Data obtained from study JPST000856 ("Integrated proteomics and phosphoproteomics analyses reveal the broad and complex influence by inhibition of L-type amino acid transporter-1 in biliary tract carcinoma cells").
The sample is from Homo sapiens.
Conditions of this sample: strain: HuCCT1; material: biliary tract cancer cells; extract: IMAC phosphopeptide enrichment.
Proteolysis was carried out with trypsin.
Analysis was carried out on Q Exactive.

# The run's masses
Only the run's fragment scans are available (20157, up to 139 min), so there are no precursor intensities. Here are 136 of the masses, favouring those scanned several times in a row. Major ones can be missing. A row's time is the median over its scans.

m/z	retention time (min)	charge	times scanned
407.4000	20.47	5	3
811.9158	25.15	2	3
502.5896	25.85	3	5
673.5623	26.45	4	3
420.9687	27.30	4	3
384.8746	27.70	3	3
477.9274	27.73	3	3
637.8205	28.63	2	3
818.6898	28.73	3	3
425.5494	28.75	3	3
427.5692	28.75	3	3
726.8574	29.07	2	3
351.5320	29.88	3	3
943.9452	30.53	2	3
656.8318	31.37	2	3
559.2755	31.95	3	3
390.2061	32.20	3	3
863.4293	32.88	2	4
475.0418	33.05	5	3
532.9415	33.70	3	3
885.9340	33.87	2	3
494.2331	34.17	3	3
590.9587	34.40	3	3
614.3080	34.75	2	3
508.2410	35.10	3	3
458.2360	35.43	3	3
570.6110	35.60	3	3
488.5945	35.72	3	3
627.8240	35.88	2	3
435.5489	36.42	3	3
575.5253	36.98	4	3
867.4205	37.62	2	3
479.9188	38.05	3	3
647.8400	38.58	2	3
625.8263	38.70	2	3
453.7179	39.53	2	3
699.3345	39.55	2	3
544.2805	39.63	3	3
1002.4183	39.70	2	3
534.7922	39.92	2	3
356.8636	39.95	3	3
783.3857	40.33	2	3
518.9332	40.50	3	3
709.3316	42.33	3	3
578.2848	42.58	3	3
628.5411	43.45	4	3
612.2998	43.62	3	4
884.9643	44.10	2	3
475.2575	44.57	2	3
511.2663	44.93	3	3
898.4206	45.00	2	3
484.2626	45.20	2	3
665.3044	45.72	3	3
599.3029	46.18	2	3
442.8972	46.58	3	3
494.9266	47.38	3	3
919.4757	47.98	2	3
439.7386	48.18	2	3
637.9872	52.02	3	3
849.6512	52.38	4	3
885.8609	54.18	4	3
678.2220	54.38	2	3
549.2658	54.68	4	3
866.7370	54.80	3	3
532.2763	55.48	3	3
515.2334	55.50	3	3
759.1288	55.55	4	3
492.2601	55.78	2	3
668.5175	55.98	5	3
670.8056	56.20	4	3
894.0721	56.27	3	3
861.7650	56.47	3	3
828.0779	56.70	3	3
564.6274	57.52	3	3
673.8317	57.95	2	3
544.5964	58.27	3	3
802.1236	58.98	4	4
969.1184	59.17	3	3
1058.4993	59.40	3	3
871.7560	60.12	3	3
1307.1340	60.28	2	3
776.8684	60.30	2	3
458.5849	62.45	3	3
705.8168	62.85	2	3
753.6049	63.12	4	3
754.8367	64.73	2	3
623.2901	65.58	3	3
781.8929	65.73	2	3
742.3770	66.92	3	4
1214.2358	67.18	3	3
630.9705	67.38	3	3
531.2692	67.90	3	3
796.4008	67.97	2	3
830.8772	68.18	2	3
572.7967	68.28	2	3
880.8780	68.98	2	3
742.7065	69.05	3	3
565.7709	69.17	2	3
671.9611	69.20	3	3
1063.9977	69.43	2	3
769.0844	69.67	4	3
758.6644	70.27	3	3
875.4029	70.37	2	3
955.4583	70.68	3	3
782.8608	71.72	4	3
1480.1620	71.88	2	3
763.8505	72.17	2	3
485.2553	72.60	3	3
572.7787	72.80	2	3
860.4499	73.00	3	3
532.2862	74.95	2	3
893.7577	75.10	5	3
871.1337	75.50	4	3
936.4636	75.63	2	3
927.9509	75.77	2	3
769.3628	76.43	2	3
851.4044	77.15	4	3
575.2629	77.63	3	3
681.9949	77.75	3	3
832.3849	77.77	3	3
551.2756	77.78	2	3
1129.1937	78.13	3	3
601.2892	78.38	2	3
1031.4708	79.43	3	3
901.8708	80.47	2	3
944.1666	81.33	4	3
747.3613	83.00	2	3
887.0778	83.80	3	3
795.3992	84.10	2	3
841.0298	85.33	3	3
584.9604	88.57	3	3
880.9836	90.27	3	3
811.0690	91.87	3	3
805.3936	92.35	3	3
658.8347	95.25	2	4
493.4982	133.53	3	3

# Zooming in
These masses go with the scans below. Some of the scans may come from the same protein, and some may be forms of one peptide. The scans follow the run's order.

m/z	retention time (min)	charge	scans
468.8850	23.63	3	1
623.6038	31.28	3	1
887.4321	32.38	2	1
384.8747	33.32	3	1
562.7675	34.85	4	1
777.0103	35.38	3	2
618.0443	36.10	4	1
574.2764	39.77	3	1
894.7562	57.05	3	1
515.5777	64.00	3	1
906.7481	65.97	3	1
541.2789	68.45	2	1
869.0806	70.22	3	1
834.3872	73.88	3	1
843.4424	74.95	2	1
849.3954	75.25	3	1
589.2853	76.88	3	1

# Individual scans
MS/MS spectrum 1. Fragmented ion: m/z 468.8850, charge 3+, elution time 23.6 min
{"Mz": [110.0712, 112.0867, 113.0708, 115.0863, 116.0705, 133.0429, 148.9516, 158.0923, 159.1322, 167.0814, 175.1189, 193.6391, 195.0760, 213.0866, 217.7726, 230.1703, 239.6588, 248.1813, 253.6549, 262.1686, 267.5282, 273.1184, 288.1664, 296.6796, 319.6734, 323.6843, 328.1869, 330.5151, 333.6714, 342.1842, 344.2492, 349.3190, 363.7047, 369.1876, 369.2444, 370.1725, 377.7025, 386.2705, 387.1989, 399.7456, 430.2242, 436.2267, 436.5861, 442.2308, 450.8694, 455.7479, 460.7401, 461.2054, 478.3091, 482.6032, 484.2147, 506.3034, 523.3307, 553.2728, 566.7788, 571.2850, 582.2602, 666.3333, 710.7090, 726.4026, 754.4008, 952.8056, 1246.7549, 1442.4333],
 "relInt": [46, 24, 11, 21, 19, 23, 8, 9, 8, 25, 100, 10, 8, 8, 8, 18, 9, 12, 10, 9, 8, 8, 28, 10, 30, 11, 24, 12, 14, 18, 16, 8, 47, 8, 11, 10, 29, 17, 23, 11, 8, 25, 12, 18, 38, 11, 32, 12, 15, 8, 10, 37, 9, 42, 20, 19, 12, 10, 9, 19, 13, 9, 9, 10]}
Putative peptide: [TMT6plex]-RHC[Carbamidomethyl]APS[Phospho]PDR (99%)
Protein: RNA-binding protein 15 (RBM15, Q96T37)
Identified fragments: y1 (175.1189), imm H (110.0712), y5-H3PO4 (553.2728), b2-NH3 (506.3034), b6-H3PO4 2+ (460.7401), b4 2+ (377.7025), parent-H3PO4 3+ (436.2267), imm R-NH3 (112.0867), imm C(cam) (133.0429), y3 (387.1989), b8-H3PO4 2+ (566.7788), a4 (726.4026), tag ion (230.1703), b3 2+ (342.1842), b1 (386.2705), b3-NH3 2+ (333.6714), b4 (754.4008), y8-H3PO4 2+ (461.2054), b3-NH3 (666.3333), b1 2+ (193.6391), y3-NH3 (370.1725), b2-NH3 2+ (253.6549), b2 (523.3307), y1-NH3 (158.0923), b2 2+ (262.1686), int. PD (213.0866), y2-NH3 (273.1184), y3-H2O (369.1876)

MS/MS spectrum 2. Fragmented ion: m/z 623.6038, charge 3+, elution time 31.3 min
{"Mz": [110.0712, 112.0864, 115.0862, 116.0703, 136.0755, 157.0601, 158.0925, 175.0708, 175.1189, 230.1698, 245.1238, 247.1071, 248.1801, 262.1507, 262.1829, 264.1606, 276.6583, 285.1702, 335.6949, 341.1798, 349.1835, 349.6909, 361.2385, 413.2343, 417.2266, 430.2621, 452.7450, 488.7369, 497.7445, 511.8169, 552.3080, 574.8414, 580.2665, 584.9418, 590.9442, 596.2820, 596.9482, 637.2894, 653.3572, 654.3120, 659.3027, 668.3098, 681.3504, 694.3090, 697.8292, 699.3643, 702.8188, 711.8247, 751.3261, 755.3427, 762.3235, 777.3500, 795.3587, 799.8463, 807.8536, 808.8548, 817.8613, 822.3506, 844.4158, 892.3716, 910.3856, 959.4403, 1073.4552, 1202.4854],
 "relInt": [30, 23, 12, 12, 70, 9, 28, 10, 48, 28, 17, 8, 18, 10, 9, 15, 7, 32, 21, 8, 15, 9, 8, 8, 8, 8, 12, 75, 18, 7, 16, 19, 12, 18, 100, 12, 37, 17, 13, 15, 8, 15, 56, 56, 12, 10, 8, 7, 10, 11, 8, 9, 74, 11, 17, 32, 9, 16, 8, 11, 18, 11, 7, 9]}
Putative peptide: [TMT6plex]-GGS[Phospho]REYDTGGGSSSSR (99%)
Protein: RNA-binding protein 15 (RBM15, Q96T37)
Identified fragments: parent-H3PO4 3+ (590.9442), b7-H3PO4 2+ (488.7369), y9 (795.3587), imm Y (136.0755), y8 (694.3090), y1 (175.1189), b4-H3PO4 2+ (285.1702), tag ion (230.1698), y1-NH3 (158.0925), imm R-NH3 (112.0864), y10 (910.3856), y7 (637.2894), y2-NH3 (245.1238), b12-H3PO4 2+ (668.3098), y3 (349.1835), y6 (580.2665), b10-H3PO4 2+ (596.2820), b14-H3PO4 2+ (755.3427), y10-H2O (892.3716), int. SS (175.0708), y2 (262.1507), b5-H3PO4 2+ (349.6909), y12 (1202.4854), y9-H2O (777.3500), int. SS-H2O (157.0601), b3-H3PO4 (413.2343), y11 (1073.4552), b13-H3PO4 2+ (711.8247)

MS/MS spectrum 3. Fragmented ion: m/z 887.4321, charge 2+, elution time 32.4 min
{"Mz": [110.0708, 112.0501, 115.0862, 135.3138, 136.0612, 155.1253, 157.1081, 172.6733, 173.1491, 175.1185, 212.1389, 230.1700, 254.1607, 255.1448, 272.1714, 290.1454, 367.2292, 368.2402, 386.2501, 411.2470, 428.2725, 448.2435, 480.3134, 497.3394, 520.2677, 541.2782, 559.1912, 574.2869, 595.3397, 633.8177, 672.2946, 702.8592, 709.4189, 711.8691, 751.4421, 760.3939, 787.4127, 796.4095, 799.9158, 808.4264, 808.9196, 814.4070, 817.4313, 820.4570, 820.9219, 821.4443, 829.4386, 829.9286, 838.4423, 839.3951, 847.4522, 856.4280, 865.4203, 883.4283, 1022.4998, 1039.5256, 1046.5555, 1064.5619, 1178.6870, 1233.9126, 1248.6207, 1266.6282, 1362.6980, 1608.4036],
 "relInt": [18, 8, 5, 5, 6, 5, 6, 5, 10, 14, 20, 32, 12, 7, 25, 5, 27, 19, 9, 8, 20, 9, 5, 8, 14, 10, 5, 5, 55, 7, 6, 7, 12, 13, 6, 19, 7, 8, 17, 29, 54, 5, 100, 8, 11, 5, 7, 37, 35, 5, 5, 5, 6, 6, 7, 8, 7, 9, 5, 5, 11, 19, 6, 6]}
Putative peptide: [TMT6plex]-HLDRS[Phospho]PESDRPR (85%) / [TMT6plex]-HLDRSPES[Phospho]DRPR (10%)
Positional isomers that this scan does not fully resolve.
Protein: RNA-binding protein 15 (RBM15, Q96T37)
Identified fragments under the best match: b3 (595.3397), parent-H3PO4 2+ (838.4423), tag ion (230.1700), b1 (367.2292), y2 (272.1714), y3 (428.2725), imm H (110.0708), y1 (175.1185), y2-H2O (254.1607), b9-H3PO4 (1248.6207), y9-H3PO4 2+ (541.2782), b5-H3PO4 (820.4570), y3-NH3 (411.2470), b7-H3PO4 (1046.5555), y2-NH3 (255.1448), b10-H3PO4 2+ (702.8592), b4 (751.4421), y1-H2O (157.1081), y7-NH3 (839.3951), y7 (856.4280), b2 (480.3134)

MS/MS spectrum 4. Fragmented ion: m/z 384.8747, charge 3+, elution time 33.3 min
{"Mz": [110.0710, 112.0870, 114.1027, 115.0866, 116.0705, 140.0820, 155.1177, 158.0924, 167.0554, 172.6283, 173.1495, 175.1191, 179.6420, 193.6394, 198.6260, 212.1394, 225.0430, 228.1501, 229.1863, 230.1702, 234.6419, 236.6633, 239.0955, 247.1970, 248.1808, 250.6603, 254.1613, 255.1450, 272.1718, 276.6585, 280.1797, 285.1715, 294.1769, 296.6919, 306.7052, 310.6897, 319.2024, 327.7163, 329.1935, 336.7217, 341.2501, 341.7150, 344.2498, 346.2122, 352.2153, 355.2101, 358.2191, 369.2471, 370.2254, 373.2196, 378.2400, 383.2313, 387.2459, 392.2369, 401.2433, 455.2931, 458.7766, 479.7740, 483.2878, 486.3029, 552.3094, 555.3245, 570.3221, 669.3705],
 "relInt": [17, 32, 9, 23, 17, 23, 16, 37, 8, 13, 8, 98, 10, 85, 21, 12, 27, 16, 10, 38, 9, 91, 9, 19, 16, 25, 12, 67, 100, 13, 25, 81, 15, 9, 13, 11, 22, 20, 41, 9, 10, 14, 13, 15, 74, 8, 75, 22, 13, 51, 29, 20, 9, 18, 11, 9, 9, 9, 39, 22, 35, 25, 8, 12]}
Putative peptide: [TMT6plex]-RNS[Phospho]LTPR (98%)
Protein: E3 ubiquitin-protein ligase TRIM36 (TRIM36, Q9NQ86)
Identified fragments: y2 (272.1718), y1 (175.1191), b1 2+ (193.6394), b3-H3PO4 2+ (285.1715), parent-H3PO4 3+ (352.2153), y2-NH3 (255.1450), y3 (373.2196), b2-NH3 (483.2878), tag ion (230.1702), y1-NH3 (158.0924), imm R-NH3 (112.0870), y5-H3PO4 (555.3245), b2 2+ (250.6603), y4 (486.3029), b5-H3PO4 2+ (392.2369), b4-H3PO4 2+ (341.7150), y2-H2O (254.1613), y6-H3PO4 (669.3705), y3-H2O (355.2101)

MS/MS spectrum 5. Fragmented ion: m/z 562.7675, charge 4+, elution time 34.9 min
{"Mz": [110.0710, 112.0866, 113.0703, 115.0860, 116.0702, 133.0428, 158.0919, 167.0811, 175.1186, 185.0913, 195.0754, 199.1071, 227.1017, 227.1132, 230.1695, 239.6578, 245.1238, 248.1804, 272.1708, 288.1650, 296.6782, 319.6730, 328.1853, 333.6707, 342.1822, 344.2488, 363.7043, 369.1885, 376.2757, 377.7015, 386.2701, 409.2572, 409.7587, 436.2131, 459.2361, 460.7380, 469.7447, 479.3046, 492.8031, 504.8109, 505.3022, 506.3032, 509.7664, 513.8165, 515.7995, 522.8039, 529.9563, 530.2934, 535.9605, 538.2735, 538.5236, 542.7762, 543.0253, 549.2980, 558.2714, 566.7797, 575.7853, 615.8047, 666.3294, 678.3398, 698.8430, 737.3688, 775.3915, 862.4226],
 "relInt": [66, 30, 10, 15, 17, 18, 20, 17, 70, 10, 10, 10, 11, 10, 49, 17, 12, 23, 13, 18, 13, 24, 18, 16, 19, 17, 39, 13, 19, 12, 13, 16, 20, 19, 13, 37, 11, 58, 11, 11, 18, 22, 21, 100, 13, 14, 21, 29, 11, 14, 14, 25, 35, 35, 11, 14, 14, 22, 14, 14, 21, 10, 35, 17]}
Compared with scan 1, the neutral mass is about 843.41 Da heavier. Recurring here: scan 1's b1, b3 2+, b4 2+ and y1.
Putative peptide: [TMT6plex]-RHC[Carbamidomethyl]APS[Phospho]PDRSPELSSSR (95%)
Protein: RNA-binding protein 15 (RBM15, Q96T37)
Identified fragments: y1 (175.1186), imm H (110.0710), tag ion (230.1695), b6-H3PO4 2+ (460.7380), y7 (775.3915), y5 (549.2980), imm R-NH3 (112.0866), b2-NH3 (506.3032), y11 2+ (615.8047), y13-H3PO4 2+ (698.8430), y9 2+ (509.7664), y1-NH3 (158.0919), y4 (436.2131), b3 2+ (342.1822), imm C(cam) (133.0428), y8 (862.4226), b3-NH3 2+ (333.6707), parent-H3PO4 4+ (538.2735), y6 (678.3398), b8-H3PO4 2+ (566.7797), parent-H3PO4 4+ isotope (538.5236), b3-NH3 (666.3294), b1 (386.2701), b4-NH3 2+ (369.1885), b4 2+ (377.7015), y2-NH3 (245.1238), b4-NH3 (737.3688)

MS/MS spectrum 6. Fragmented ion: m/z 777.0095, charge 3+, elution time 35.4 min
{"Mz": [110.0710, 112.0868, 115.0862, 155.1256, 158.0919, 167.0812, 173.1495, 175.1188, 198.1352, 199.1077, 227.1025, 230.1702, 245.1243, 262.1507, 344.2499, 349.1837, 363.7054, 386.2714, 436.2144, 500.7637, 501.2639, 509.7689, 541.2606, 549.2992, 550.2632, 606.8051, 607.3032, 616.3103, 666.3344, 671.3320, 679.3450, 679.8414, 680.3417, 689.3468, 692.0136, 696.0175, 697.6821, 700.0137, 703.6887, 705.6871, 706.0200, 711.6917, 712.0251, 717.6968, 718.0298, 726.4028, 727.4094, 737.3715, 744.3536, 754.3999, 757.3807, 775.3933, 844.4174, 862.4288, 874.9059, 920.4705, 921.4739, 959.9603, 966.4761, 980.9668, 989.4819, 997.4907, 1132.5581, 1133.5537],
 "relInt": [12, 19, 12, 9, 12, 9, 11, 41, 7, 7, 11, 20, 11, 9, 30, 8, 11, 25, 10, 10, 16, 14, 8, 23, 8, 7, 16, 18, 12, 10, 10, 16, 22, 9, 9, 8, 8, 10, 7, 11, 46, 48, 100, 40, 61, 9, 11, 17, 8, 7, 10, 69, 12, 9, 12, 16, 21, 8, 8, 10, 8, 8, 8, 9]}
Putative peptide: [TMT6plex]-RHC[Carbamidomethyl]APS[Phospho]PDRS[Phospho]PELSSSR selected as M+1 (90%)
Protein: RNA-binding protein 15 (RBM15, Q96T37)
Identified fragments: y7 (775.3933), y1 (175.1188), b1 (386.2714), y5 (549.2992), b6-H3PO4 isotope (921.4739), tag ion (230.1702), imm R-NH3 (112.0868), b4-NH3 (737.3715), b6-H3PO4 (920.4705), y9-H3PO4 2+ isotope (501.2639), y11-H3PO4 2+ isotope (607.3032), y1-NH3 (158.0919), imm H (110.0710), b3-NH3 (666.3344), y8-H3PO4 (844.4174), a4 isotope (727.4094), y2-NH3 (245.1243), y9-H3PO4 2+ (500.7637), y4 (436.2144), y7-H2O (757.3807), b8-H3PO4 isotope (1133.5537), y2 (262.1507), a4 (726.4028), b8-H3PO4 (1132.5581), y3 (349.1837), y11-H3PO4 2+ (606.8051), b4 (754.3999)

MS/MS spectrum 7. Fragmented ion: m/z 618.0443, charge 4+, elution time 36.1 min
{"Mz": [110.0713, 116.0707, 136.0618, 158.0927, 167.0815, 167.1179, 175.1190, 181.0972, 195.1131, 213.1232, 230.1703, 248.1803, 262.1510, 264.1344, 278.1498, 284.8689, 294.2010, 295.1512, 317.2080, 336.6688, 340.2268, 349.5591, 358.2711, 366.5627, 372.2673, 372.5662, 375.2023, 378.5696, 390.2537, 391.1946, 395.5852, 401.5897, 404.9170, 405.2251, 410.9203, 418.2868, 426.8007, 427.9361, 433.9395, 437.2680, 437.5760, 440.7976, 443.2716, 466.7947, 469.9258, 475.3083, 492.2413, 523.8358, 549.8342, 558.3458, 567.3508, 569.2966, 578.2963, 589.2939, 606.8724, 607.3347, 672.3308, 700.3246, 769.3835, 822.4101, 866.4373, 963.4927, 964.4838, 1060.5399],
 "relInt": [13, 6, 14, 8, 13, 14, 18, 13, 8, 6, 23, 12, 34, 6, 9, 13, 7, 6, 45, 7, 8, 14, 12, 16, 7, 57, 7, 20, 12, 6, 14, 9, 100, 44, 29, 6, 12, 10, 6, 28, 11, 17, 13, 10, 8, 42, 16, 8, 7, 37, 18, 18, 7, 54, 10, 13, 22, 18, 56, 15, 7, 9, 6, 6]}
Putative peptide: [TMT6plex]-RK[TMT6plex]HS[Phospho]PS[Phospho]PPPPT[Phospho]PTESR (99%)
Protein: SWI/SNF complex subunit SMARCC1 (SMARCC1, Q92922)
Identified fragments: y7-H3PO4 (769.3835), y5 (589.2939), b4-H3PO4 2+ (475.3083), y2 (262.1510), tag ion (230.1703), y6-H3PO4 (672.3308), y1 (175.1190), b3 2+ (440.7976), y4 (492.2413), imm H (110.0713), b6-H3PO4 2+ (607.3347), y9-H3PO4 (963.4927), b5-H3PO4 2+ (523.8358), y1-NH3 (158.0927), y8-H3PO4 (866.4373), b3 3+ (294.2010), b2 2+ (372.2673), y6-H3PO4 2+ (336.6688), y3 (391.1946), y10-H3PO4 (1060.5399), y5 2+ (295.1512)

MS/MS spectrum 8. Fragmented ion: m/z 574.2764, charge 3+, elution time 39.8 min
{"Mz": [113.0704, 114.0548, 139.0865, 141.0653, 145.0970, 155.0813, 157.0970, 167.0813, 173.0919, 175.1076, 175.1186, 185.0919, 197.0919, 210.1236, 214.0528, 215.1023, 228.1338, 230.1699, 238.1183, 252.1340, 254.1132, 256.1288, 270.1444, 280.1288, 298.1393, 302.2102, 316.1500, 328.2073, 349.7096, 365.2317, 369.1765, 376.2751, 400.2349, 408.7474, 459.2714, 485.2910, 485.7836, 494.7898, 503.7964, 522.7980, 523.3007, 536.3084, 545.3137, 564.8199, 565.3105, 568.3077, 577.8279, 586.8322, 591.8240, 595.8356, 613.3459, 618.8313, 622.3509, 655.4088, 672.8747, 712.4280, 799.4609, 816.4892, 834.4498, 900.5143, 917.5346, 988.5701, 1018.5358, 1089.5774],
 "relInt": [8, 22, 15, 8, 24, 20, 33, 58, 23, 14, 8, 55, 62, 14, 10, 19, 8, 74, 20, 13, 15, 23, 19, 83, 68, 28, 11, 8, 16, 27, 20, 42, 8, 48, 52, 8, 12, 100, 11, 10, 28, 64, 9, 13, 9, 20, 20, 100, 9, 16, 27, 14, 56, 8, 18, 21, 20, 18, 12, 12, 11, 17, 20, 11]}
Putative peptide: [Acetyl]-ATTATM[Oxidation]ATSGS[Phospho]ARK[TMT6plex] (95%)
Protein: Eukaryotic initiation factor 4A-III (EIF4A3, P38919)
Identified fragments: y8-H3PO4 2+ (494.7898), tag ion (230.1699), b3-H2O (298.1393), b2-H2O (197.0919), y7-H3PO4 2+ (459.2714), y6-H3PO4 2+ (408.7474), y1 (376.2751), y3 2+ (302.2102), y5-H3PO4 2+ (365.2317), b1 (114.0548), y9-H3PO4 2+ (568.3077), b4-H2O (369.1765), b2 (215.1023), y6-H3PO4 (816.4892), y8-H3PO4 (988.5701), y10-H3PO4 2+ (618.8313), y7-H3PO4 (917.5346), b3 (316.1500)

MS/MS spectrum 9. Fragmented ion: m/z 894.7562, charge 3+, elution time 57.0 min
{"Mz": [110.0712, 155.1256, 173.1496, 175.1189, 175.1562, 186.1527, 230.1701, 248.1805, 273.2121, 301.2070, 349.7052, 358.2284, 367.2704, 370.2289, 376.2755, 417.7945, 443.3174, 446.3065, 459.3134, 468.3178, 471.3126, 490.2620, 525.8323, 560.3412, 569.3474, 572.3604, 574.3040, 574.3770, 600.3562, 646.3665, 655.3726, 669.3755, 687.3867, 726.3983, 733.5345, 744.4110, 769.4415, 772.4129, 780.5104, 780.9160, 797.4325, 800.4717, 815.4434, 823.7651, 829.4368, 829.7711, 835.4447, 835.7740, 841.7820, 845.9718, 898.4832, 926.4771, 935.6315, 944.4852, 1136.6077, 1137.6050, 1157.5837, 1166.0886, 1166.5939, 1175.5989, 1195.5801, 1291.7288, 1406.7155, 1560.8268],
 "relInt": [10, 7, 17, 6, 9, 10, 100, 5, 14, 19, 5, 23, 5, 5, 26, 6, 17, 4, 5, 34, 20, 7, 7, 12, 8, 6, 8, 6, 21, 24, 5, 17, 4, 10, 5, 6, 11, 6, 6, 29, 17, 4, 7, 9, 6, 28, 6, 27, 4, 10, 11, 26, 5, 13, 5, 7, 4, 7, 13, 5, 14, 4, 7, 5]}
Putative peptide: [TMT6plex]-AGLES[Phospho]GAEPGDGDS[Phospho]DTTK[TMT6plex]K[TMT6plex] (98%)
Protein: H/ACA ribonucleoprotein complex subunit DKC1 (DKC1, O60832)
Identified fragments: tag ion (230.1701), y4 2+ (468.3178), y11-H3PO4 2+ (780.9160), b8-H3PO4 (926.4771), y1 (376.2755), y8-H3PO4 2+ (646.3665), b2 (358.2284), b4 (600.3562), b3 (471.3126), b1 (301.2070), b5-H3PO4 (669.3755), a3 (443.3174), b7-H3PO4 (797.4325), b11-H3PO4 (1195.5801), a1 (273.2121), y6-H3PO4 2+ (560.3412), b6-H3PO4 (726.3983), y5 2+ (525.8323), a4 (572.3604), y3 2+ (417.7945), y2 2+ (367.2704), y4 (935.6315), y2 (733.5345), y4-H2O 2+ (459.3134), y11-H3PO4 (1560.8268), y8-H3PO4 (1291.7288)

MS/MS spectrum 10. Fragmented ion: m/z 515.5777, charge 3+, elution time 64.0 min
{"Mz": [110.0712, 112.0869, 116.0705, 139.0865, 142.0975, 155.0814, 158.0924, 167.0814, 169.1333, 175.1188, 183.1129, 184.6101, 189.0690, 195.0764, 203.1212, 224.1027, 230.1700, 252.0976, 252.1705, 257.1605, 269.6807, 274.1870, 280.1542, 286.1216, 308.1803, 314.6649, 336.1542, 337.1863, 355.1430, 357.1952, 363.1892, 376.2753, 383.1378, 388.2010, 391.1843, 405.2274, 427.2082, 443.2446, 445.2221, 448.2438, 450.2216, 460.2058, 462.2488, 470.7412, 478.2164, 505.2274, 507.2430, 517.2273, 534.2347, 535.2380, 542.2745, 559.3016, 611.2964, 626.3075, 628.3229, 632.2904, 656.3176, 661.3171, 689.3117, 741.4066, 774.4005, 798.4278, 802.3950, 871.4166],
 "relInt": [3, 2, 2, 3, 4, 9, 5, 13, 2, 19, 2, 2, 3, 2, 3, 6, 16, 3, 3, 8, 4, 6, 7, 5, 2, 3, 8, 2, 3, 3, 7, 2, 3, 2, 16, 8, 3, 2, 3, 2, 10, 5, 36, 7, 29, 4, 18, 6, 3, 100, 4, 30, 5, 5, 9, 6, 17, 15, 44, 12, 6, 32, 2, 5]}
Putative peptide: [TMT6plex]-NLT[Phospho]GDVC[Carbamidomethyl]AVMR (35%) / none of these (65%)
Protein: SWI/SNF complex subunit SMARCC1 (SMARCC1, Q92922), if the peptide is right
Identified fragments: y1 (175.1188), tag ion (230.1700), y3 (405.2274), y1-NH3 (158.0924), y3 2+ (203.1212), y3-NH3 (388.2010), imm R-NH3 (112.0869)

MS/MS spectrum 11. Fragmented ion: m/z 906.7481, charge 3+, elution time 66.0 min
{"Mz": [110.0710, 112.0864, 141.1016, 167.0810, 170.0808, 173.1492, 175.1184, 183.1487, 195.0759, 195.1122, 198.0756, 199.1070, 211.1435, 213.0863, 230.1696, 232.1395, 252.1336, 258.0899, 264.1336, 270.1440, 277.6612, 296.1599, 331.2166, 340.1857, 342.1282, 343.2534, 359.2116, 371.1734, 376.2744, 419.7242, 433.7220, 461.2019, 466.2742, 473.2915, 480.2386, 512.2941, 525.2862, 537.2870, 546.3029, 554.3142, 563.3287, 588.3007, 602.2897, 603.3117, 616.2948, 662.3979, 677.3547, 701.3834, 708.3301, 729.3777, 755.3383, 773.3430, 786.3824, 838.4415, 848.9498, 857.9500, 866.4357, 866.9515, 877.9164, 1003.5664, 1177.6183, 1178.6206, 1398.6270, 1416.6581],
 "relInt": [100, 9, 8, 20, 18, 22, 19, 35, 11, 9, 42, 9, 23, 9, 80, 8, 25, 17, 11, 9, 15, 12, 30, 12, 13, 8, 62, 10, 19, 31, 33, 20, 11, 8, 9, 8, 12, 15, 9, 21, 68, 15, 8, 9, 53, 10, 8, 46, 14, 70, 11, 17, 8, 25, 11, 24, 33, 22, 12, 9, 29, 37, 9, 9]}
Putative peptide: [TMT6plex]-EPC[Carbamidomethyl]LHPLEPDEVEYEPRGS[Phospho]R (90%)
Protein: Leucyl-cystinyl aminopeptidase (LNPEP, Q9UIQ6)
Identified fragments: imm H (110.0710), tag ion (230.1696), b4 (729.3777), b1 (359.2116), b3 (616.2948), a4 (701.3834), b5 2+ (433.7220), b5 (866.4357), a1 (331.2166), a5 (838.4415), y5-H3PO4 (554.3142), y1 (175.1184), a3 (588.3007), y5-H3PO4 2+ (277.6612), y12-H3PO4 2+ (708.3301), int. EPD (342.1282), y15-H3PO4 2+ (877.9164), int. PLE (340.1857), int. PC[Carbamidomethyl]L (371.1734), b8 2+ (603.3117), imm R-NH3 (112.0864), y10-H3PO4 2+ (602.2897)

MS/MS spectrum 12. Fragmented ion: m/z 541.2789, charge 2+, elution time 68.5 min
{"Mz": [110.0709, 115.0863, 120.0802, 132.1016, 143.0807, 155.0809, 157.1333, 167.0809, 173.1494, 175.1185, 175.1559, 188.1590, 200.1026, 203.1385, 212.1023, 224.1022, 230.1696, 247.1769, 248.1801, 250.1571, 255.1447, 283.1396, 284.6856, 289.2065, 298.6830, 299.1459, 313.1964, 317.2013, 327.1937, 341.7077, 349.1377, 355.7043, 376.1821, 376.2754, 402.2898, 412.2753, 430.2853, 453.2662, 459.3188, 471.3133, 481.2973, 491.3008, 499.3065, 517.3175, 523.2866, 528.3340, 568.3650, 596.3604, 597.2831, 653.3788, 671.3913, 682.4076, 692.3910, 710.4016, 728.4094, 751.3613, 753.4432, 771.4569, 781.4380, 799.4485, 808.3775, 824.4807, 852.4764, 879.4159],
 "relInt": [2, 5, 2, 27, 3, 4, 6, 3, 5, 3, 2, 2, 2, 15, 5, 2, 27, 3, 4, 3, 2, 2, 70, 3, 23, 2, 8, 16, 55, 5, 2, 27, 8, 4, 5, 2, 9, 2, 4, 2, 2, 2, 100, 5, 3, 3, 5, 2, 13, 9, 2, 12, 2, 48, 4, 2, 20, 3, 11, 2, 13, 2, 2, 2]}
Putative peptide: [TMT6plex]-SLS[Phospho]PGGAAL (99%)
Protein: RNA-binding protein 15 (RBM15, Q96T37)
Identified fragments: b3-H3PO4 (499.3065), b6-H3PO4 (710.4016), tag ion (230.1696), y1 (132.1016), b1 (317.2013), y2 (203.1385), b3 (597.2831), b6 (808.3775), b7-H3PO4 (781.4380), b2 (430.2853), b5-H3PO4 (653.3788), int. PGG (212.1023), a2 (402.2898), int. AA-CO (115.0863), int. PG (155.0809), a1 (289.2065), int. AA (143.0807), int. GAA (200.1026), b8-H3PO4 (852.4764), b4-H3PO4 (596.3604), b7 (879.4159), int. PGGA (283.1396), b2-H2O (412.2753), b5 (751.3613)

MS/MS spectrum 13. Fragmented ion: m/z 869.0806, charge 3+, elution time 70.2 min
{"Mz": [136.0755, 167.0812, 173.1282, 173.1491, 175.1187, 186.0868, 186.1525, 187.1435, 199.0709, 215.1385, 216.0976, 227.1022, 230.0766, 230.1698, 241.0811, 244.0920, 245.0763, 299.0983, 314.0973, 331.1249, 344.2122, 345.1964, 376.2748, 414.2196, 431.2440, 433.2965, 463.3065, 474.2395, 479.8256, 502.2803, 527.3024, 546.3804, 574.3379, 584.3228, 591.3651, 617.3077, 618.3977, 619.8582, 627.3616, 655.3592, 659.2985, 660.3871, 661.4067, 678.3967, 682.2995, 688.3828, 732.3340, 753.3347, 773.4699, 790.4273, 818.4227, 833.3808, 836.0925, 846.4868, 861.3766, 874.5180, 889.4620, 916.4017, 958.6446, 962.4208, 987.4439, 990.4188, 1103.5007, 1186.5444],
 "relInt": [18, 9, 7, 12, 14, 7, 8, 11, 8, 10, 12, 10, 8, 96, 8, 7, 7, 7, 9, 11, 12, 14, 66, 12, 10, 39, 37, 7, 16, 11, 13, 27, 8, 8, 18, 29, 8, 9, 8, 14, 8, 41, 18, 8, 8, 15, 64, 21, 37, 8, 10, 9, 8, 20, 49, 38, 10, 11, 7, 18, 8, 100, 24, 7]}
Putative peptide: [TMT6plex]-NSADDEELTNDSLTLS[Phospho]QSK[TMT6plex] (98%)
Protein: PHD finger protein 14 (PHF14, O94880)
Identified fragments: b7 (990.4188), tag ion (230.1698), y1 (376.2748), b5 (732.3340), b6 (861.3766), y4-H3PO4 (660.3871), y6-H3PO4 (874.5180), y2 (463.3065), y5-H3PO4 (773.4699), b4 (617.3077), b8 (1103.5007), a7 (962.4208), y3 (591.3651), b2-NH3 (414.2196), b1 (344.2122), int. TN (216.0976), b3 (502.2803), int. TND (331.1249), int. LT-CO (187.1435), b2 (431.2440), int. LT (215.1385), a6 (833.3808), y3-NH3 (574.3379), int. ND (230.0766), b9-H2O (1186.5444), int. DE (245.0763)

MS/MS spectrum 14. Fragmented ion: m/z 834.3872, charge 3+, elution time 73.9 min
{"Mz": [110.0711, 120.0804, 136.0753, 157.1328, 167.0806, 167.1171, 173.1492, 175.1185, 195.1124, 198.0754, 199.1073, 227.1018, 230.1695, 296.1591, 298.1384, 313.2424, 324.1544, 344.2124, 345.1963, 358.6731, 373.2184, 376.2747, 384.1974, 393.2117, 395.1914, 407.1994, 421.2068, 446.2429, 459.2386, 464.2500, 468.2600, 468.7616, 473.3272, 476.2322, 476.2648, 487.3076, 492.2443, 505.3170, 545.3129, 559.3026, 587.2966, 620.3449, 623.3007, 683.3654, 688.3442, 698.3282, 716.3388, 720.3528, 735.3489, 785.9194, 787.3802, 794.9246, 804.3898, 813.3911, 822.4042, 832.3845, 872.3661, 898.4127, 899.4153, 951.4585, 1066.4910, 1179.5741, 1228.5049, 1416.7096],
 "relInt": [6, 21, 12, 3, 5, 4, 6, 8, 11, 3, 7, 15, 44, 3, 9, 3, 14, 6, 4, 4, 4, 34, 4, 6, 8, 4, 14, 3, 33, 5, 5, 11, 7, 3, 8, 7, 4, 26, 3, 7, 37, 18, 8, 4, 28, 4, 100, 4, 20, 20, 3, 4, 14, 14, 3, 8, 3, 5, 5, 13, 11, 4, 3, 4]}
Putative peptide: [TMT6plex]-GDGQPEQK[TMT6plex]T[Phospho]HT[Phospho]T[Phospho]FK[TMT6plex] (65%) / [TMT6plex]-GDGQEPQK[TMT6plex]T[Phospho]HT[Phospho]T[Phospho]FK[TMT6plex] (5%) / none of these (30%)
These differ by one swap of neighbours.
Protein: Zinc finger protein 280A (ZNF280A, P59817), if the peptide is right
Identified fragments under the best match: tag ion (230.1695), b4 (587.2966), y1 (376.2747), b3 (459.2386), imm F (120.0804), int. QK[TMT6plex]T[Phospho]H (804.3898), b6 (813.3911), a4 (559.3026), imm H (110.0711)

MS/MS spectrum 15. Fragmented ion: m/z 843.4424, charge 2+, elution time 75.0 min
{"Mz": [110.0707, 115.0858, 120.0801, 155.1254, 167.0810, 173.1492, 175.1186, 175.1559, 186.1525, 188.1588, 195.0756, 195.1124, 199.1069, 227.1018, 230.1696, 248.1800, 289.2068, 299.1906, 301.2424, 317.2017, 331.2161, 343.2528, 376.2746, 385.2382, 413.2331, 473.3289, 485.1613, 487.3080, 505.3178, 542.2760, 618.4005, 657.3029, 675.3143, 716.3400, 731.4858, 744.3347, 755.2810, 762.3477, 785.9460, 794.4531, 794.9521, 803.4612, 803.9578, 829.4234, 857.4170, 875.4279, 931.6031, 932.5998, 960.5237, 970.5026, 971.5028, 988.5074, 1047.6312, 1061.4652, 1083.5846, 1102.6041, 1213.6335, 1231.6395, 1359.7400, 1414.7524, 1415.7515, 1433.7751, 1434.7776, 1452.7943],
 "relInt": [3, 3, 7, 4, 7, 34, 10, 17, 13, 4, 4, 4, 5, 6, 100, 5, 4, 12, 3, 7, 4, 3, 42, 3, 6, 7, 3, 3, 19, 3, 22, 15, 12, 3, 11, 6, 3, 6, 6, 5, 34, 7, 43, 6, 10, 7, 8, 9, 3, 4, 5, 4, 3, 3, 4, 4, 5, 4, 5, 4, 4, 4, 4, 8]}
Putative peptide: [TMT6plex]-S[Phospho]NEDSLILEK[TMT6plex] (98%)
Protein: PHD finger protein 14 (PHF14, O94880)
Identified fragments: tag ion (230.1696), y1 (376.2746), y3 (618.4005), y2 (505.3178), b4-H3PO4 (657.3029), y4 (731.4858), b6-H3PO4 (857.4170), y6 (931.6031), b2-H3PO4 (413.2331), b5-H3PO4 (744.3347), parent-H3PO4 2+ (794.4531), b7-H3PO4 (970.5026), b8-H3PO4 (1083.5846), b4 (755.2810), b3-H3PO4 (542.2760), y2-H2O (487.3080)

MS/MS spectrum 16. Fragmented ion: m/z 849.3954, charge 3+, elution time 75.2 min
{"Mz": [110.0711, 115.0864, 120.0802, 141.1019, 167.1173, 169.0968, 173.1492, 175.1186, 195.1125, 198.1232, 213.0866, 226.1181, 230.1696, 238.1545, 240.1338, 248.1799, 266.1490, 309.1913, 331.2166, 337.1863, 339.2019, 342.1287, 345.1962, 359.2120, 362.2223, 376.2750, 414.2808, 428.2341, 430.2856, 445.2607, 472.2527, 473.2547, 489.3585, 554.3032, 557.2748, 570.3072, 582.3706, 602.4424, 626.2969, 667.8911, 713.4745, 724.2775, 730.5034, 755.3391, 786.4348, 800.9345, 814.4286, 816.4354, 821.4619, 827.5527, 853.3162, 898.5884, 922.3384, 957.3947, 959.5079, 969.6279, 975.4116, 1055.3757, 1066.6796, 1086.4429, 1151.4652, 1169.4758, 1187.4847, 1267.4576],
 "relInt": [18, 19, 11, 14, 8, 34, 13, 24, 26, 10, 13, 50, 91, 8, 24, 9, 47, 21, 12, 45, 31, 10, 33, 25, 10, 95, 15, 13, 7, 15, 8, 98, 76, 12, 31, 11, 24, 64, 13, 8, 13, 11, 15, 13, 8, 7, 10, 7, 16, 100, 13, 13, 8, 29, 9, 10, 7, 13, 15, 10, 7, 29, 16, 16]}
Putative peptide: [TMT6plex]-ES[Phospho]ESESDET[Phospho]PPAAPQLIK[TMT6plex] (50%) / [TMT6plex]-ES[Phospho]ES[Phospho]ESDETPPAAPQLIK[TMT6plex] (40%) / [TMT6plex]-ES[Phospho]ESES[Phospho]DETPPAAPQLIK[TMT6plex] (5%)
Positional isomers that this scan does not fully resolve.
Protein: H/ACA ribonucleoprotein complex subunit DKC1 (DKC1, O60832)
Identified fragments under the best match: y5 (827.5527), y1 (376.2750), tag ion (230.1696), y2 (489.3585), y3 (602.4424), int. PPA (266.1490), int. PPAA (337.1863), int. PQL (339.2019), b3-H3PO4 (557.2748), b1 (359.2120), int. PAA (240.1338), y9 2+ (582.3706), y5 2+ (414.2808), y8 (1066.6796), y4 (730.5034), y4-NH3 (713.4745), b2-H3PO4 (428.2341), b5-H2O (853.3162), y6 (898.5884), b7-H2O (1055.3757), a1 (331.2166), b4-H2O (724.2775), y7 (969.6279), b7-H3PO4 (975.4116)

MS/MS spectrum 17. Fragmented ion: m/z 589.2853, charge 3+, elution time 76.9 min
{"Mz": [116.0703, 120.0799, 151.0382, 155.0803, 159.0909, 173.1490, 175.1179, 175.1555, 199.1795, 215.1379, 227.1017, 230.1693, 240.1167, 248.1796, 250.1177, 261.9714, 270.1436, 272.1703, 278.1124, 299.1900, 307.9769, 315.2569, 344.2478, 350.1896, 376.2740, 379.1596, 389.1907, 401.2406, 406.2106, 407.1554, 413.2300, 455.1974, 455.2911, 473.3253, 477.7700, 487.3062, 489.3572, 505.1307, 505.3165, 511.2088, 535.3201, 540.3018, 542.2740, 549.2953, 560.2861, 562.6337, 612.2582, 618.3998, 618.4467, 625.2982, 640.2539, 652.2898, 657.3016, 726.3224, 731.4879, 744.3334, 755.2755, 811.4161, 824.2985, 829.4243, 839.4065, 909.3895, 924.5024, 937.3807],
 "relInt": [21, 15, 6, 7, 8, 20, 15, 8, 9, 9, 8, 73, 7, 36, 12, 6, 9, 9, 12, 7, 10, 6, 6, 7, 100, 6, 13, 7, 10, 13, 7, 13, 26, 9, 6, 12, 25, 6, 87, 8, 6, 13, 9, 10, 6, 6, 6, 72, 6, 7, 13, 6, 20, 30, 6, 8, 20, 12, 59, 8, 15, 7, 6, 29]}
Compared with scan 15, this peptide measures about 79.96 Da heavier. Shared peaks include scan 15's b4, y1, y2, y3 and y4.
Putative peptide: [TMT6plex]-S[Phospho]NEDS[Phospho]LILEK[TMT6plex] (99%)
Protein: PHD finger protein 14 (PHF14, O94880)
Identified fragments: y1 (376.2740), y2 (505.3165), tag ion (230.1693), y3 (618.3998), b5-H3PO4 (824.2985), b6-H3PO4 (937.3807), b4-H3PO4 (657.3016), b4 (755.2755), b3 (640.2539), y2-H2O (487.3062), b3-H3PO4 (542.2740), b2 (511.2088), b2-H3PO4 (413.2300), y4 (731.4879), a3 (612.2582)

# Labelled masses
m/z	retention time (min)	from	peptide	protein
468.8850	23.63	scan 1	[TMT6plex]-RHC[Carbamidomethyl]APS[Phospho]PDR	RBM15
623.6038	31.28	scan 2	[TMT6plex]-GGS[Phospho]REYDTGGGSSSSR	RBM15
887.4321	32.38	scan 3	[TMT6plex]-HLDRS[Phospho]PESDRPR (site uncertain)	RBM15
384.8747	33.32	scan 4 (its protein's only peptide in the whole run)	[TMT6plex]-RNS[Phospho]LTPR	TRIM36 (rests on one peptide)
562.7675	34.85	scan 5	[TMT6plex]-RHC[Carbamidomethyl]APS[Phospho]PDRSPELSSSR	RBM15
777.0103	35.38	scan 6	[TMT6plex]-RHC[Carbamidomethyl]APS[Phospho]PDRS[Phospho]PELSSSR selected as M+1	RBM15
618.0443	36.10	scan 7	[TMT6plex]-RK[TMT6plex]HS[Phospho]PS[Phospho]PPPPT[Phospho]PTESR	SMARCC1
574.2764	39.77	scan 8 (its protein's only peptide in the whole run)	[Acetyl]-ATTATM[Oxidation]ATSGS[Phospho]ARK[TMT6plex]	EIF4A3 (rests on one peptide)
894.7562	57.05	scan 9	[TMT6plex]-AGLES[Phospho]GAEPGDGDS[Phospho]DTTK[TMT6plex]K[TMT6plex]	DKC1
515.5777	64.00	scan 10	[TMT6plex]-NLT[Phospho]GDVC[Carbamidomethyl]AVMR (only a guess)	SMARCC1, if the peptide is right
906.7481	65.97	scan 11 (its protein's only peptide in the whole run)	[TMT6plex]-EPC[Carbamidomethyl]LHPLEPDEVEYEPRGS[Phospho]R	LNPEP (rests on one peptide)
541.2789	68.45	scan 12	[TMT6plex]-SLS[Phospho]PGGAAL	RBM15
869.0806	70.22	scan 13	[TMT6plex]-NSADDEELTNDSLTLS[Phospho]QSK[TMT6plex]	PHF14
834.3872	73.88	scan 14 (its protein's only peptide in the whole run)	[TMT6plex]-GDGQPEQK[TMT6plex]T[Phospho]HT[Phospho]T[Phospho]FK[TMT6plex] (uncertain)	ZNF280A, if the peptide is right (rests on one peptide)
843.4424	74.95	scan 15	[TMT6plex]-S[Phospho]NEDSLILEK[TMT6plex]	PHF14
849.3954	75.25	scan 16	[TMT6plex]-ES[Phospho]ESESDET[Phospho]PPAAPQLIK[TMT6plex] (site uncertain)	DKC1
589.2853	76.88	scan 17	[TMT6plex]-S[Phospho]NEDS[Phospho]LILEK[TMT6plex]	PHF14

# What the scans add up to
- Scans 1, 2, 3, 5, 6 and 12: 5 peptides of RNA-binding protein 15 (RBM15, Q96T37). These scans cover residues 107-122, 292-300, 652-663 and 665-681 of its 977 residues.
- Scans 9 and 16: 2 peptides of H/ACA ribonucleoprotein complex subunit DKC1 (DKC1, O60832). These scans cover residues 450-467 and 481-499 of its 514 residues.
- Scans 13, 15 and 17: 2 peptides of PHD finger protein 14 (PHF14, O94880). These scans cover residues 279-307 of its 948 residues.